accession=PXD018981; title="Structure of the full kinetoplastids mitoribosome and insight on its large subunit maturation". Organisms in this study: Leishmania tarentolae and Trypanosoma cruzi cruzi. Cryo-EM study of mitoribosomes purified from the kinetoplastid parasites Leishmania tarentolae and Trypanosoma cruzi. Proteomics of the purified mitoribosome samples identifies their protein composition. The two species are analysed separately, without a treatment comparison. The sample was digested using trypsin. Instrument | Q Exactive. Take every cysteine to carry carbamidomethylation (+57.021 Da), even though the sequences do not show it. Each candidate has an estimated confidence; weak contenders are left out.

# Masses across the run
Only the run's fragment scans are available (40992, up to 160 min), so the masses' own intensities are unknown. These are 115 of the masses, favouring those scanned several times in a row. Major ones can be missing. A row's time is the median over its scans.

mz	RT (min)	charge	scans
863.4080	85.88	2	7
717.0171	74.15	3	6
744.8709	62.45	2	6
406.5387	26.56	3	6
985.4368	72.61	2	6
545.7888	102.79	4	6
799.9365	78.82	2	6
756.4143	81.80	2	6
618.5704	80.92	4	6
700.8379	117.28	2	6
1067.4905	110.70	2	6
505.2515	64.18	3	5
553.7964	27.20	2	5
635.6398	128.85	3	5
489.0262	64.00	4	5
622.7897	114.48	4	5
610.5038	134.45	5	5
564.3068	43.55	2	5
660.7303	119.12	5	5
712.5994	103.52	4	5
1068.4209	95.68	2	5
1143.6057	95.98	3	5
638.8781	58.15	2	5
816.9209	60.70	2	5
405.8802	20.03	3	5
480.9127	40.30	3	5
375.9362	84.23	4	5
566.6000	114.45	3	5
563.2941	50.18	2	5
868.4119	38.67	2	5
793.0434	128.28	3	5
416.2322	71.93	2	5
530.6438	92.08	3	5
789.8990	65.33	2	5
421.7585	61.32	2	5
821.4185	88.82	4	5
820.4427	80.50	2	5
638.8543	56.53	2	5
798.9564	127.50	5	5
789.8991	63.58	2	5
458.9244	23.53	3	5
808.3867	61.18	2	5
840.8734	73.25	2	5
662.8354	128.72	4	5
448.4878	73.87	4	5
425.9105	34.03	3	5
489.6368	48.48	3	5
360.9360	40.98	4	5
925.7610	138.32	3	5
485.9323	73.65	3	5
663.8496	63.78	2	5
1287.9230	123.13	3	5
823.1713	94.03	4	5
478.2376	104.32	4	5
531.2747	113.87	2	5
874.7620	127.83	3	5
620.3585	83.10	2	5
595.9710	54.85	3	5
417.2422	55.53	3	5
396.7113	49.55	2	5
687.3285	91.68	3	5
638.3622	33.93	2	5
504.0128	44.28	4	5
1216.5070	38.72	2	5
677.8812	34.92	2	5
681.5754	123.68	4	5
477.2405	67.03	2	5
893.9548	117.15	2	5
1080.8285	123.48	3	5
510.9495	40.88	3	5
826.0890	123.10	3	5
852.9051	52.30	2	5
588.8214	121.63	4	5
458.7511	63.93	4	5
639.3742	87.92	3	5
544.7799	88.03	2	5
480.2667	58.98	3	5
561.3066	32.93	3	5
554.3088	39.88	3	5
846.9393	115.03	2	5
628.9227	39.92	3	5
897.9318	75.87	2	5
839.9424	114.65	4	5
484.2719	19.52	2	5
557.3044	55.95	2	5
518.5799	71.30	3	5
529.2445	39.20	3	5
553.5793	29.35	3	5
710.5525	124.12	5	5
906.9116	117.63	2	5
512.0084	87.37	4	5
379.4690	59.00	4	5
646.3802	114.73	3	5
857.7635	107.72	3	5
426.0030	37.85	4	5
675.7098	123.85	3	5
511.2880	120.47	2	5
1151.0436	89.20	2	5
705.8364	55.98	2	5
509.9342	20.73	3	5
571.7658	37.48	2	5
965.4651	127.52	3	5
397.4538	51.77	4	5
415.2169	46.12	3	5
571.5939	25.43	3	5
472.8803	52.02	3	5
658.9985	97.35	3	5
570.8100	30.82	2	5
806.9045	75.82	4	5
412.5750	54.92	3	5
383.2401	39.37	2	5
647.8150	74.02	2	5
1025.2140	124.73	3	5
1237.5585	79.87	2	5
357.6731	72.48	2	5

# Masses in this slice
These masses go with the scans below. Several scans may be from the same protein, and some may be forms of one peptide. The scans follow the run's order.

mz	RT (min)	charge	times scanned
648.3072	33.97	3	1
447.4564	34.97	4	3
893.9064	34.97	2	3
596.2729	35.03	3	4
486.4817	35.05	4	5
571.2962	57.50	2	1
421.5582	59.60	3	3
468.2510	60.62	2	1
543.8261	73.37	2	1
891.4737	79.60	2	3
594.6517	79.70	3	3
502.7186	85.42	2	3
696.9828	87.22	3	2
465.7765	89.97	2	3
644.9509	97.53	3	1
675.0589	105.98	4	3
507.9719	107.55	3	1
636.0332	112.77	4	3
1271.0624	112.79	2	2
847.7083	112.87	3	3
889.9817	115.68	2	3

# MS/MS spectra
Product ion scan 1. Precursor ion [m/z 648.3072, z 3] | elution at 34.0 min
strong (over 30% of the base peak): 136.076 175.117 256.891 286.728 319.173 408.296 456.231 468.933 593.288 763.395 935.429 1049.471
Peptide call: RATQSYNNNMGLHHSGR (0.90)
Protein: Uncharacterized protein (LtaPh_3301000, A0A640KPW1)
Peak identities:
ion	m/z
Y immonium	136.076
y1	175.117
y3	319.173
y4	456.231
y5	593.288
y7	763.395
b8	935.429
b9	1049.471

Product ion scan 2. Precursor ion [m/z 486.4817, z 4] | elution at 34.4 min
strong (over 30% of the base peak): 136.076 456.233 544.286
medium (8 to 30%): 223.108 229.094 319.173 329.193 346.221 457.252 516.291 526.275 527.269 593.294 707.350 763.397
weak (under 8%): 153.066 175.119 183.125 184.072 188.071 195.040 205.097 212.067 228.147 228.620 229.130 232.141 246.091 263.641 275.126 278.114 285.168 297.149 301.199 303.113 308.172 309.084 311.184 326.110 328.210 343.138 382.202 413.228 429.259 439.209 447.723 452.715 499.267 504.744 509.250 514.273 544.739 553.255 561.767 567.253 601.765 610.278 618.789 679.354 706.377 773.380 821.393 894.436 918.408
The same neutral mass as scan 1, at another charge and at about the same time. Recurring here: scan 1's y1, y3, y4, y5 and y7.
Peptide call: RATQSYNNNMGLHHSGR (0.99)
Protein: Uncharacterized protein (LtaPh_3301000, A0A640KPW1)
Peak identities:
ion	m/z
Y immonium	136.076
y1	175.119
b2	228.147
y4++	228.620
int(NN)	229.094
b4++	229.130
y2	232.141
int(NM)	246.091
b5-H2O++	263.641
int(HH)	275.126
int(YN)	278.114
y5++	297.149
a3	301.199
int(NMG)	303.113
int(GLH)	308.172
b3-H2O	311.184
y3	319.173
b3	329.193
int(NNN)	343.138
y7++	382.202
a4	429.259
y4-NH3	439.209
y8++	447.723
y4	456.233
b4	457.252
y9++	504.744
a5	516.291
b5-H2O	526.275
b5	544.286
y10-NH3++	553.255
y10++	561.767
y5	593.294
y11++	618.789
a6	679.354
y6	706.377
b6	707.350
y7	763.397
b7	821.393
y8	894.436
b8-NH3	918.408

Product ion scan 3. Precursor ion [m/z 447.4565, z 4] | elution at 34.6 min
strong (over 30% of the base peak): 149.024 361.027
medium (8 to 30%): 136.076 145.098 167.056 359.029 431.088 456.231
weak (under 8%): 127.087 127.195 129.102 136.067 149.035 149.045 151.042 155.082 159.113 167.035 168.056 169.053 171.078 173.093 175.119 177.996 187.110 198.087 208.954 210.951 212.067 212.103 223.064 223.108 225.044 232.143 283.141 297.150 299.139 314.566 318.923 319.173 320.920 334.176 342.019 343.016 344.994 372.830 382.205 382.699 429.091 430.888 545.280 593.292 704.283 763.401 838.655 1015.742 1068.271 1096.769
Against scan 2, the neutral mass is about 156.10 Da lighter. Recurring here: scan 2's y1, y2, y3, y4, y5, y5++, y7 and y7++. Shifted by that mass: that scan's b3 to 173.093 (b2 here).
Peptide call: ATQSYNNNMGLHHSGR (0.90)
Protein: Uncharacterized protein (LtaPh_3301000, A0A640KPW1)
Peak identities:
ion	m/z
Y immonium	136.076
a2	145.098
b2-H2O	155.082
b2	173.093
y1	175.119
y2	232.143
b3-H2O	283.141
y5++	297.150
y3	319.173
y7++	382.205
y4	456.231
y5	593.292
y7	763.401

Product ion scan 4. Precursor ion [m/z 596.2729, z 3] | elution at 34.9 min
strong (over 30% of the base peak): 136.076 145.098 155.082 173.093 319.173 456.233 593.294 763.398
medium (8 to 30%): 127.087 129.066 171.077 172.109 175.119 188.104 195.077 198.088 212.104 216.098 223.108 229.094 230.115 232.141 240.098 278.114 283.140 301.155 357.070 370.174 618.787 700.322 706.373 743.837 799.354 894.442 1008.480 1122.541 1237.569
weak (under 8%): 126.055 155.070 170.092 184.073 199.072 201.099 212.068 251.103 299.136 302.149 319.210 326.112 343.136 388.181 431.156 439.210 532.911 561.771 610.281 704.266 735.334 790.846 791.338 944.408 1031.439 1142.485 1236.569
Same neutral mass as scan 3, in a different charge state and at about the same time. Recurring here: scan 3's b2, y1, y2, y3, y4, y5 and y7.
Peptide call: ATQSYNNNMGLHHSGR (0.99)
Protein: Uncharacterized protein (LtaPh_3301000, A0A640KPW1)
Peak identities:
ion	m/z
Y immonium	136.076
a2	145.098
b2-H2O	155.082
b2	173.093
y1	175.119
int(QS-CO)	188.104
int(QS-H2O)	198.088
int(NN-CO)	201.099
int(TQ-H2O)	212.104
int(QS)	216.098
int(SY-CO)	223.108
int(NN)	229.094
int(TQ)	230.115
y2	232.141
int(SY)	251.103
int(YN)	278.114
b3-H2O	283.140
b3	301.155
y3-NH3	302.149
y3	319.173
int(NNN)	343.136
b4-H2O	370.174
b4	388.181
y4-NH3	439.210
y4	456.233
y10++	561.771
y5	593.294
y11-NH3++	610.281
y11++	618.787
y12++	700.322
y6	706.373
y13++	743.837
y7	763.398
y14-NH3++	799.354
y8	894.442
y9	1008.480
y11	1236.569
y11 13C	1237.569

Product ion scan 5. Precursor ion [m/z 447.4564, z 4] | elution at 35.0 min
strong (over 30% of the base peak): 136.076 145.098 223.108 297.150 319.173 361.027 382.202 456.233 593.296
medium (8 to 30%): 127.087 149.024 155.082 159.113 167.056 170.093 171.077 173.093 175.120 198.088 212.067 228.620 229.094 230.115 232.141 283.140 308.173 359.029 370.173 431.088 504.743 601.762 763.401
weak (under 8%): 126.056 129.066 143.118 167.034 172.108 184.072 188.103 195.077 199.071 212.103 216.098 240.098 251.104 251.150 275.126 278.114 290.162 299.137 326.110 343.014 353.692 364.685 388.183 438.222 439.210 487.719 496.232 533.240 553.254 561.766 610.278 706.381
Same neutral mass as scan 4, in a different charge state and at about the same time. Shared peaks include scan 4's y1, y2, y3, y4, y5, y6, y7 and y10++.
Peptide call: ATQSYNNNMGLHHSGR (0.99)
Protein: Uncharacterized protein (LtaPh_3301000, A0A640KPW1)
Peak identities:
ion	m/z
Y immonium	136.076
a2	145.098
b2-H2O	155.082
b2	173.093
y1	175.120
int(QS-CO)	188.103
int(QS-H2O)	198.088
int(TQ-H2O)	212.103
int(QS)	216.098
int(SY-CO)	223.108
y4++	228.620
int(NN)	229.094
int(TQ)	230.115
y2	232.141
int(SY)	251.104
int(LH)	251.150
int(HH)	275.126
int(YN)	278.114
b3-H2O	283.140
y5++	297.150
int(GLH)	308.173
y3	319.173
y6++	353.692
b4-H2O	370.173
y7++	382.202
b4	388.183
y4-H2O	438.222
y4-NH3	439.210
y4	456.233
y13+++	496.232
y9++	504.743
b5-H2O	533.240
y10-NH3++	553.254
y10++	561.766
y5	593.296
y11-NH3++	610.278
y6	706.381
y7	763.401

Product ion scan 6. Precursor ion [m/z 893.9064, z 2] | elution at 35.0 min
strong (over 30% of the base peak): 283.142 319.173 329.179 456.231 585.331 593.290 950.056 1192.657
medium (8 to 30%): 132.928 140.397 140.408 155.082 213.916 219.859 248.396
Same neutral mass as scan 3, at another charge and at about the same time. The peaks in common include that scan's y3, y4 and y5.
Peptide call: ATQSYNNNMGLHHSGR (0.60); another sequence or form (0.40)
Protein: Uncharacterized protein (LtaPh_3301000, A0A640KPW1), if the peptide is right
Peak identities:
ion	m/z
b2-H2O	155.082
b3-H2O	283.142
y3	319.173
y4	456.231
y5	593.290

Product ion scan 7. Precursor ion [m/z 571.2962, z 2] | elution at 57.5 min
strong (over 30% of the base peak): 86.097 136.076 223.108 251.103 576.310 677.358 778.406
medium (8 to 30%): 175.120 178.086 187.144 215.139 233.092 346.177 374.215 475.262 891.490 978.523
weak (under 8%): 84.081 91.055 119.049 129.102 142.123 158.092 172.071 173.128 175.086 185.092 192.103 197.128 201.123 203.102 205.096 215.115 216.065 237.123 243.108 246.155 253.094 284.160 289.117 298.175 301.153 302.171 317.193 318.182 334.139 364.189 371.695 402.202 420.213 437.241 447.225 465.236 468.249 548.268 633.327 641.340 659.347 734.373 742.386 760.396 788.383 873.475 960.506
Peptide call: YSLTTTTGAAR (0.99)
Protein: Uncharacterized protein (LtaPh_3301000, A0A640KPW1)
Peak identities:
ion	m/z
L/I immonium	86.097
Y immonium	136.076
y1-NH3	158.092
int(SL-CO)	173.128
y1	175.120
int(TT-H2O)	185.092
int(LT-CO)	187.144
int(LT-H2O)	197.128
int(SL)	201.123
int(TT)	203.102
int(LT)	215.139
a2	223.108
b2-H2O	233.092
y2	246.155
b2	251.103
int(SLT-H2O)	284.160
int(TGAA)	301.153
int(SLT)	302.171
y3	317.193
b3-H2O	346.177
b3	364.189
y4	374.215
y9-H2O++	437.241
b4-H2O	447.225
b4	465.236
y5	475.262
b5-H2O	548.268
y6	576.310
y7-H2O	659.347
y7	677.358
y8-H2O	760.396
y8	778.406
y9-H2O	873.475
y9	891.490
y10-H2O	960.506
y10	978.523

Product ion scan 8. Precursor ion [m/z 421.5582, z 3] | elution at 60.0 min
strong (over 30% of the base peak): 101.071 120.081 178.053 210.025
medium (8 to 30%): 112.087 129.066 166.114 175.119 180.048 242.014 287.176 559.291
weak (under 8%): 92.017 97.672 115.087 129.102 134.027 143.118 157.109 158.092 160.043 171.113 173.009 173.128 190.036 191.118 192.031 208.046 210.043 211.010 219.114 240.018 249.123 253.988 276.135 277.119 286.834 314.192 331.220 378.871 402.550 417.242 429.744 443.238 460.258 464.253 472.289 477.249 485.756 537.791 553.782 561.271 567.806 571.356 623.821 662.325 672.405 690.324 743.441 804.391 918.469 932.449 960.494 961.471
Peptide call: GAFERELERR (0.99)
Protein: Uncharacterized protein (LtaPh_3301000, A0A640KPW1)
Peak identities:
ion	m/z
a2	101.071
R-NH3 immonium	112.087
F immonium	120.081
b2	129.066
y1-H2O	157.109
y1-NH3	158.092
y2++	166.114
y1	175.119
int(AF-CO)	191.118
int(AF)	219.114
int(FE-CO)	249.123
b3	276.135
int(FE)	277.119
y4++	287.176
y2-NH3	314.192
y2	331.220
y8+++	378.871
y9+++	402.550
y3-NH3	443.238
y3	460.258
y7-NH3++	485.756
y8-NH3++	559.291
y8++	567.806
a6	662.325
b6	690.324
b8	932.449

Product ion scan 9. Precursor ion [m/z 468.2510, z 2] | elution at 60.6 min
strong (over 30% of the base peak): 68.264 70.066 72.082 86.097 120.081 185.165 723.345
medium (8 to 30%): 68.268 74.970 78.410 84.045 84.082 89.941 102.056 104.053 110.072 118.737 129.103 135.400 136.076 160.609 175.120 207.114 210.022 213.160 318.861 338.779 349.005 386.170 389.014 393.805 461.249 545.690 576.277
Peptide call: VLFDSAQR (0.98)
Protein: Uncharacterized protein (LtaPh_2800400, A0A640KR24)
Peak identities:
ion	m/z
V immonium	72.082
Q-NH3 immonium	84.045
L/I immonium	86.097
F immonium	120.081
y1	175.120
a2	185.165
b2	213.160
y4	461.249
y5	576.277
y6	723.345

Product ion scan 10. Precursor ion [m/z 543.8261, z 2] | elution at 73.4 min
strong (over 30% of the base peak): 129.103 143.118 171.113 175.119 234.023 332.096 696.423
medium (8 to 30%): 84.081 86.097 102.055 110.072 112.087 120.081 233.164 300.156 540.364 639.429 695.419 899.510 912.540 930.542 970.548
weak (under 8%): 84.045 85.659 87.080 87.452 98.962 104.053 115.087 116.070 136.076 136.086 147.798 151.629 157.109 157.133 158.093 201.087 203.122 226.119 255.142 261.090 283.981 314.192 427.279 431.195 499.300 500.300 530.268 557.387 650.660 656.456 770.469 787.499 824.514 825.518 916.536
Peptide call: VAEMVLLRR (0.99)
Protein: Uncharacterized protein (LtaPh_3301000, A0A640KPW1)
Peak identities:
ion	m/z
E-H2O immonium	84.045
L/I immonium	86.097
E immonium	102.055
M immonium	104.053
R-NH3 immonium	112.087
a2	143.118
y1-H2O	157.109
y1-NH3	158.093
b2	171.113
y1	175.119
int(AE)	201.087
int(EM)	261.090
b3	300.156
y2-NH3	314.192
y3-NH3	427.279
b4	431.195
b5	530.268
y4-NH3	540.364
y4	557.387
y5-NH3	639.429
y5	656.456
y6-NH3	770.469
y6	787.499
y7-NH3	899.510
b8	912.540
y7	916.536
y8-NH3	970.548

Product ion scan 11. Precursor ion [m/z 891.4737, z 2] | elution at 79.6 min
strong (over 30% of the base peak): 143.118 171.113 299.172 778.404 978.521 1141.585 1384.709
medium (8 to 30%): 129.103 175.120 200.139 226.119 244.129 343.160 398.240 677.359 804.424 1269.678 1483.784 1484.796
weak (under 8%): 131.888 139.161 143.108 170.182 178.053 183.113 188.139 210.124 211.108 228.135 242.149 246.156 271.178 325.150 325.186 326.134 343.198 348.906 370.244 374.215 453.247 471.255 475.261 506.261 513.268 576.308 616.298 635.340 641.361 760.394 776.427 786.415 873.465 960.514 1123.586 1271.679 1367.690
Compared with scan 7, this peptide measures about 640.36 Da heavier. Recurring here: scan 7's y1, y2, y4, y5, y6, y7, y8 and y10.
Peptide call: GIQVDKYSLTTTTGAAR (0.99)
Protein: Uncharacterized protein (LtaPh_3301000, A0A640KPW1)
Peak identities:
ion	m/z
a2	143.118
b2	171.113
y1	175.120
int(QV-CO)	200.139
int(QV)	228.135
int(IQ)	242.149
int(DK)	244.129
y2	246.156
a3	271.178
b3	299.172
int(QVD)	343.160
int(VDK)	343.198
a4	370.244
y4	374.215
b4	398.240
int(QVDK)	471.255
y5	475.261
int(VDKY)	506.261
b5	513.268
y6	576.308
y12++	635.340
b6	641.361
y7	677.359
y8-H2O	760.394
a7	776.427
y8	778.404
b7-H2O	786.415
b7	804.424
y10-H2O	960.514
y10	978.521
y11	1141.585
y12	1269.678
y13-NH3	1367.690
y13	1384.709
y14	1483.784
y14 13C	1484.796

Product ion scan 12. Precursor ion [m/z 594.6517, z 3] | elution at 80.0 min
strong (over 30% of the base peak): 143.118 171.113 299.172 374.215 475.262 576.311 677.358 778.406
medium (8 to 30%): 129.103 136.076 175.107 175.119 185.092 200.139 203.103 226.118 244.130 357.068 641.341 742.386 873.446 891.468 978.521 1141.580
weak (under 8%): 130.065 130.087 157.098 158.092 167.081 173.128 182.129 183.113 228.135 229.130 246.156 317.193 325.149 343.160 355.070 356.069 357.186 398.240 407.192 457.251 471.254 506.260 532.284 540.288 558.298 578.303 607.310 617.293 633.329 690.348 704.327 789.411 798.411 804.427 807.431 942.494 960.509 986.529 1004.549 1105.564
The same neutral mass as scan 11, in a different charge state and at about the same time. Shared peaks include scan 11's y2, y4, y5, y6, y7, y8, y10 and y11.
Peptide call: GIQVDKYSLTTTTGAAR (0.99)
Protein: Uncharacterized protein (LtaPh_3301000, A0A640KPW1)
Peak identities:
ion	m/z
Y immonium	136.076
a2	143.118
y1-NH3	158.092
b2	171.113
int(TT-CO)	175.107
y1	175.119
int(TT-H2O)	185.092
int(QV-CO)	200.139
int(TT)	203.103
int(QV)	228.135
y2-NH3	229.130
int(DK)	244.130
y2	246.156
b3	299.172
y3	317.193
int(QVD)	343.160
y4-NH3	357.186
y4	374.215
b4	398.240
int(DKY)	407.192
y5-H2O	457.251
int(QVDK)	471.254
y5	475.262
int(VDKY)	506.260
y6-H2O	558.298
y6	576.311
y7	677.358
y14++	742.386
y8	778.406
b7	804.427
b8-H2O	873.446
precursor++	891.468
y10-H2O	960.509
y10	978.521
b9-H2O	986.529
b9	1004.549
y11	1141.580

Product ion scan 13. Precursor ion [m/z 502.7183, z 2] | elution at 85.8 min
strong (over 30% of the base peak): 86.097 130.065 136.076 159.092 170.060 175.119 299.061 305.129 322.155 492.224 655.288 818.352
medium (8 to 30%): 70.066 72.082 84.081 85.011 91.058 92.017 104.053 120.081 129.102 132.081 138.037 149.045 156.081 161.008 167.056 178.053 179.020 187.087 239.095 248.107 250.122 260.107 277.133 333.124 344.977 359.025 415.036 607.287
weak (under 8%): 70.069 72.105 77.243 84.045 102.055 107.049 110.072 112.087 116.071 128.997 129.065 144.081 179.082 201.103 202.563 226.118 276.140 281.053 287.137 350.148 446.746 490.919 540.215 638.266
Peptide call: WYYGMER (0.99)
Protein: Uncharacterized protein (LtaPh_3301000, A0A640KPW1)
Peak identities:
ion	m/z
E-H2O immonium	84.045
E immonium	102.055
M immonium	104.053
R-NH3 immonium	112.087
Y immonium	136.076
W immonium	159.092
y1	175.119
y2-NH3	287.137
a2	322.155
b2	350.148
y4	492.224
y5-NH3	638.266
y5	655.288
y6	818.352

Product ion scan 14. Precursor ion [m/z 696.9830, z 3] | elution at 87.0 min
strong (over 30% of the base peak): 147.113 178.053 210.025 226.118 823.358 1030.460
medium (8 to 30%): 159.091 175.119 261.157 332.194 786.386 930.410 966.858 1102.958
Peptide call: RGTGLWDEDHVNDFDANK (0.90)
Protein: Uncharacterized protein (LtaPh_3301000, A0A640KPW1)
Peak identities:
ion	m/z
y1	147.113
W immonium	159.091
y2	261.157
y3	332.194
b7	786.386
y7	823.358
b9	1030.460

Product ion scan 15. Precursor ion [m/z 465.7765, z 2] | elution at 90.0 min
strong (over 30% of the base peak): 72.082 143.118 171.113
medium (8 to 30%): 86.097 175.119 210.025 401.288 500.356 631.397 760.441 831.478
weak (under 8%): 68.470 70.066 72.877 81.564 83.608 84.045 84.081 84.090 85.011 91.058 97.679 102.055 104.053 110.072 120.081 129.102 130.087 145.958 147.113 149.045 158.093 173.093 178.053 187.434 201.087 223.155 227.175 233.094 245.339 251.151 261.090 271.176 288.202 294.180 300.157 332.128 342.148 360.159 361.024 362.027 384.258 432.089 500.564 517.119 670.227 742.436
Relative to scan 10, the neutral mass is about 156.10 Da lighter. The peaks in common include that scan's b2, b3 and y1. Moved by the same mass: that scan's y4 to 401.288 (y3 here), y5 to 500.356 (y4 here), y6 to 631.397 (y5 here), y7 to 760.441 (y6 here).
Peptide call: VAEMVLLR (0.99)
Protein: Uncharacterized protein (LtaPh_3301000, A0A640KPW1)
Peak identities:
ion	m/z
V immonium	72.082
E-H2O immonium	84.045
L/I immonium	86.097
E immonium	102.055
M immonium	104.053
a2	143.118
y1-NH3	158.093
b2	171.113
int(AE-CO)	173.093
y1	175.119
int(AE)	201.087
int(LL)	227.175
int(EM-CO)	233.094
int(EM)	261.090
y2-NH3	271.176
y2	288.202
b3	300.157
int(AEM)	332.128
int(EMV-H2O)	342.148
int(EMV)	360.159
y3-NH3	384.258
y3	401.288
y4	500.356
y5	631.397
y6-H2O	742.436
y6	760.441
y7	831.478

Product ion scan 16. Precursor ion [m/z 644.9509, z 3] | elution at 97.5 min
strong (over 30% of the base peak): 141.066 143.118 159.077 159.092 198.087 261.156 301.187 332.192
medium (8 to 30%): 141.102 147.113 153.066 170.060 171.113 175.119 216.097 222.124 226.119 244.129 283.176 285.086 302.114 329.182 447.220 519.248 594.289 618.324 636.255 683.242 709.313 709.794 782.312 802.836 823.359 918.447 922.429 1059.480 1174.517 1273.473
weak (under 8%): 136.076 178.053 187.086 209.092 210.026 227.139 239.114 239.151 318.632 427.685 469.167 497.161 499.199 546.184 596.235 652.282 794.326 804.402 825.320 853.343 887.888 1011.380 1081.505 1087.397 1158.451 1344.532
Against scan 14, this peptide measures about 156.10 Da lighter. The peaks in common include that scan's y1, y2, y3 and y7.
Peptide call: GTGLWDEDHVNDFDANK (0.99)
Protein: Uncharacterized protein (LtaPh_3301000, A0A640KPW1)
Peak identities:
ion	m/z
b2-H2O	141.066
int(GL-CO)	143.118
y1	147.113
b2	159.077
W immonium	159.092
int(GL)	171.113
b3-H2O	198.087
b3	216.097
y2-NH3	244.129
y2	261.156
a4	301.187
int(WD)	302.114
b4	329.182
y3	332.192
y4	447.220
int(DEDH)	497.161
int(WDED)	546.184
y5	594.289
y11++	652.282
y6	709.313
y12++	709.794
y13-NH3++	794.326
y13++	802.836
y7	823.359
y15++	887.888
y8	922.429
y9	1059.480
y10	1174.517

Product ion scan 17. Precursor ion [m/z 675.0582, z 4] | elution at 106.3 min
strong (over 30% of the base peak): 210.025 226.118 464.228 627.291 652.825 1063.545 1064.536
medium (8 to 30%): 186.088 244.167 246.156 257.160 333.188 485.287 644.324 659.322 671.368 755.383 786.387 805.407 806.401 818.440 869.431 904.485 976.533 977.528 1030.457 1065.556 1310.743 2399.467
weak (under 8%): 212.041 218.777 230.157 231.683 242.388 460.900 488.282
Against scan 14, this peptide measures about 608.28 Da heavier. Recurring here: scan 14's b7 and b9. Shifted by that mass: that scan's y1 to 755.383 (y6 here), y2 to 869.431 (y7 here).
Peptide call: RGTGLWDEDHVNDFDANKYMSAR (0.90)
Protein: Uncharacterized protein (LtaPh_3301000, A0A640KPW1)
Peak identities:
ion	m/z
y2	246.156
y3	333.188
y4	464.228
b5	485.287
y5	627.291
b6	671.368
y6	755.383
b7	786.387
y7	869.431
b9	1030.457

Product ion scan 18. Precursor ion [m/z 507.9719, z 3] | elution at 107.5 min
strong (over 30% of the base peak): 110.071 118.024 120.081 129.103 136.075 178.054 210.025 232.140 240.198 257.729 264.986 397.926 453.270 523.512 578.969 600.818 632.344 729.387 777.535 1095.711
Peptide call: KVPLIEIPSIQER (0.60); another sequence or form (0.40)
Protein: Uncharacterized protein (LtaPh_2800400, A0A640KR24), if the peptide is right
Peak identities:
ion	m/z
y5	632.344
y6	729.387

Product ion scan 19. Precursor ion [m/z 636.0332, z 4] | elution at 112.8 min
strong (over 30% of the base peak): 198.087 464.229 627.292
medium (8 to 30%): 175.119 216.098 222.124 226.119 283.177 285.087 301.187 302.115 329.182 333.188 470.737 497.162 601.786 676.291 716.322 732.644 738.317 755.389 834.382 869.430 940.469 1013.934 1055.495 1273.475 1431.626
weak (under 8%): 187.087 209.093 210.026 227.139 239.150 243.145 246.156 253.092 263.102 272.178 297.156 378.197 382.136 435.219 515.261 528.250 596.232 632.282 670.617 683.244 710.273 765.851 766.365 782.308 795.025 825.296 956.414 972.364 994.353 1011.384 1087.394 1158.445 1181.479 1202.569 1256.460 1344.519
Compared with scan 17, this peptide measures about 156.10 Da lighter. Shared peaks include that scan's y2, y3, y4, y5, y6 and y7. Moved by the same mass: scan 17's b5 to 329.182 (b4 here), b6 to 515.261 (b5 here).
Peptide call: GTGLWDEDHVNDFDANKYMSAR (0.99)
Protein: Uncharacterized protein (LtaPh_3301000, A0A640KPW1)
Peak identities:
ion	m/z
y1	175.119
b3-H2O	198.087
b3	216.098
int(NK)	243.145
y2	246.156
int(DH)	253.092
int(DF)	263.102
a4	301.187
int(WD)	302.115
b4	329.182
y3	333.188
y6++	378.197
int(EDH)	382.136
y7++	435.219
y4	464.229
y8++	470.737
int(DEDH)	497.162
b5	515.261
y9++	528.250
y10++	601.786
y5	627.292
y17+++	676.291
y12++	716.322
y18+++	738.317
y6	755.389
y13++	765.851
y20+++	795.025
y14++	834.382
y7	869.430
y8	940.469
y16++	956.414
y17++	1013.934
y9	1055.495
y10	1202.569
y12	1431.626

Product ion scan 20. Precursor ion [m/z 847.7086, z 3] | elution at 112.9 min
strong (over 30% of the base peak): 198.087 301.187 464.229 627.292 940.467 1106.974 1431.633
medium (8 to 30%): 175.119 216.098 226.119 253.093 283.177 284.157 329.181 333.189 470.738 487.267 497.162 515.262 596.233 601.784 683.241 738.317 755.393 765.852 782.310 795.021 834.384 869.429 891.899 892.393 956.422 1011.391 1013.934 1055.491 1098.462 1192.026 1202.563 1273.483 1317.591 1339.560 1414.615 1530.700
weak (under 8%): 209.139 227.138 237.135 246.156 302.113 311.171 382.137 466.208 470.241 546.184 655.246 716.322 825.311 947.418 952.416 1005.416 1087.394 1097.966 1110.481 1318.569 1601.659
Same neutral mass as scan 19, at another charge and at about the same time. The peaks in common include that scan's y10++, y12, y12++, y13++, y14++, y16++, y17++ and y20+++.
Peptide call: GTGLWDEDHVNDFDANKYMSAR (0.99)
Protein: Uncharacterized protein (LtaPh_3301000, A0A640KPW1)
Peak identities:
ion	m/z
y1	175.119
b3-H2O	198.087
int(HV-CO)	209.139
b3	216.098
int(HV)	237.135
y2	246.156
int(DH)	253.093
a4	301.187
int(WD)	302.113
b4-H2O	311.171
b4	329.181
y3	333.189
int(EDH)	382.137
y4	464.229
int(DHVN)	466.208
y8++	470.738
a5	487.267
int(DEDH)	497.162
b5	515.262
int(WDED)	546.184
y10++	601.784
y5	627.292
y12++	716.322
y6	755.393
y13++	765.852
y20+++	795.021
y14++	834.384
y7	869.429
y15++	891.899
y15++ 13C	892.393
y8	940.467
y16-H2O++	947.418
y16++	956.422
y17-NH3++	1005.416
y17++	1013.934
y9	1055.491
y18-H2O++	1097.966
y18-NH3++	1098.462
y18++	1106.974
b10	1110.481
y20++	1192.026
y10	1202.563
y11	1317.591
b12	1339.560
y12-NH3	1414.615
y12	1431.633
y13	1530.700
b14	1601.659

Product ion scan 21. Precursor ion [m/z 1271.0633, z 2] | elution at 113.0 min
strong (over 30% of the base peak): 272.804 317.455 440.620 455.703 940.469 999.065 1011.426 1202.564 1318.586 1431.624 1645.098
The same neutral mass as scan 20, at another charge and at about the same time. The peaks in common include that scan's y8, y10 and y12.
Peptide call: GTGLWDEDHVNDFDANKYMSAR (0.60); another sequence or form (0.40)
Protein: Uncharacterized protein (LtaPh_3301000, A0A640KPW1), if the peptide is right
Peak identities:
ion	m/z
y8	940.469
b9	1011.426
y10	1202.564
y12	1431.624

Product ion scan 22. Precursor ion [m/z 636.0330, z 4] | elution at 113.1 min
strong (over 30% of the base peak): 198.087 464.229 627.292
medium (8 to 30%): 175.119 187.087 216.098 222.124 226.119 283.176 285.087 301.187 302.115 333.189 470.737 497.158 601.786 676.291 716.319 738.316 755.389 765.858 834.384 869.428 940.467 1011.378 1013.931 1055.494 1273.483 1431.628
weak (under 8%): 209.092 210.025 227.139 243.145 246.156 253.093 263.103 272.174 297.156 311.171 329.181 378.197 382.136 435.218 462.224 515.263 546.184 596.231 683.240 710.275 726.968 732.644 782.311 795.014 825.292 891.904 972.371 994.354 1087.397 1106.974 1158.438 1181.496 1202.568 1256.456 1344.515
The same precursor as scan 19 and at about the same time. Shared peaks include that scan's y12, y12++, y13++, y14++, y17++, y17+++, y18+++ and y20+++.
Peptide call: GTGLWDEDHVNDFDANKYMSAR (0.99)
Protein: Uncharacterized protein (LtaPh_3301000, A0A640KPW1)
Peak identities:
ion	m/z
y1	175.119
b3-H2O	198.087
b3	216.098
int(NK)	243.145
y2	246.156
int(DH)	253.093
int(DF)	263.103
a4	301.187
int(WD)	302.115
b4-H2O	311.171
b4	329.181
y3	333.189
y6++	378.197
int(EDH)	382.136
y7++	435.218
y8-NH3++	462.224
y4	464.229
y8++	470.737
b5	515.263
int(WDED)	546.184
y10++	601.786
y5	627.292
y17+++	676.291
y12++	716.319
y18+++	738.316
y6	755.389
y13++	765.858
y20+++	795.014
y14++	834.384
y7	869.428
y15++	891.904
y8	940.467
y17++	1013.931
y9	1055.494
y18++	1106.974
y10	1202.568
y12	1431.628

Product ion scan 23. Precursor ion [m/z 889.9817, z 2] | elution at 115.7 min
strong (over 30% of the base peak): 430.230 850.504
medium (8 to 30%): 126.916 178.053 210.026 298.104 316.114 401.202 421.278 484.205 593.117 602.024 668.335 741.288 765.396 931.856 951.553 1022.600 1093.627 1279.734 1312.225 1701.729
Peptide call: EADIASVAATPPLLPGEK (0.90)
Protein: Treble clef zinc finger domain-containing protein (LtaPh_3431800, A0A640KTN6)
Peak identities:
ion	m/z
b3-H2O	298.104
b3	316.114
y4	430.230
y8	850.504
y9	951.553
y11	1093.627
y13	1279.734

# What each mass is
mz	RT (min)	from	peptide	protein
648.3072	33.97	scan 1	RATQSYNNNMGLHHSGR	Uncharacterized protein (A0A640KPW1)
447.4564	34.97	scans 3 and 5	ATQSYNNNMGLHHSGR	Uncharacterized protein (A0A640KPW1)
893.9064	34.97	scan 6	ATQSYNNNMGLHHSGR (uncertain)	Uncharacterized protein (A0A640KPW1), if the peptide is right
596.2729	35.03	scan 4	ATQSYNNNMGLHHSGR	Uncharacterized protein (A0A640KPW1)
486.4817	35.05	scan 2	RATQSYNNNMGLHHSGR	Uncharacterized protein (A0A640KPW1)
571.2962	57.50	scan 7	YSLTTTTGAAR	Uncharacterized protein (A0A640KPW1)
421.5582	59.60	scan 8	GAFERELERR	Uncharacterized protein (A0A640KPW1)
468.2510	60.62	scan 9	VLFDSAQR	Uncharacterized protein (A0A640KR24)
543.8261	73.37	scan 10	VAEMVLLRR	Uncharacterized protein (A0A640KPW1)
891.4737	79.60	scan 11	GIQVDKYSLTTTTGAAR	Uncharacterized protein (A0A640KPW1)
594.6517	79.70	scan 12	GIQVDKYSLTTTTGAAR	Uncharacterized protein (A0A640KPW1)
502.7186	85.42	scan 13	WYYGMER	Uncharacterized protein (A0A640KPW1)
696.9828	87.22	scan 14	RGTGLWDEDHVNDFDANK	Uncharacterized protein (A0A640KPW1)
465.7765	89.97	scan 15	VAEMVLLR	Uncharacterized protein (A0A640KPW1)
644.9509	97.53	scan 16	GTGLWDEDHVNDFDANK	Uncharacterized protein (A0A640KPW1)
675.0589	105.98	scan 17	RGTGLWDEDHVNDFDANKYMSAR	Uncharacterized protein (A0A640KPW1)
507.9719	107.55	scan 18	KVPLIEIPSIQER (uncertain)	Uncharacterized protein (A0A640KR24), if the peptide is right
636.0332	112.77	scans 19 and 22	GTGLWDEDHVNDFDANKYMSAR	Uncharacterized protein (A0A640KPW1)
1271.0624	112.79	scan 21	GTGLWDEDHVNDFDANKYMSAR (uncertain)	Uncharacterized protein (A0A640KPW1), if the peptide is right
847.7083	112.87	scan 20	GTGLWDEDHVNDFDANKYMSAR	Uncharacterized protein (A0A640KPW1)
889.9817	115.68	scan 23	EADIASVAATPPLLPGEK	Treble clef zinc finger domain-containing protein (A0A640KTN6)

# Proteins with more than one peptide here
- Scans 1, 2, 3, 4, 5, 7, 8, 10, 11, 12, 13, 14, 15, 16, 17, 19, 20 and 22: 12 peptides of Uncharacterized protein (LtaPh_3301000, A0A640KPW1). These scans cover residues 22-44, 49-55 and 66-118 of its 180 residues. Scans 6 and 21 may belong here too.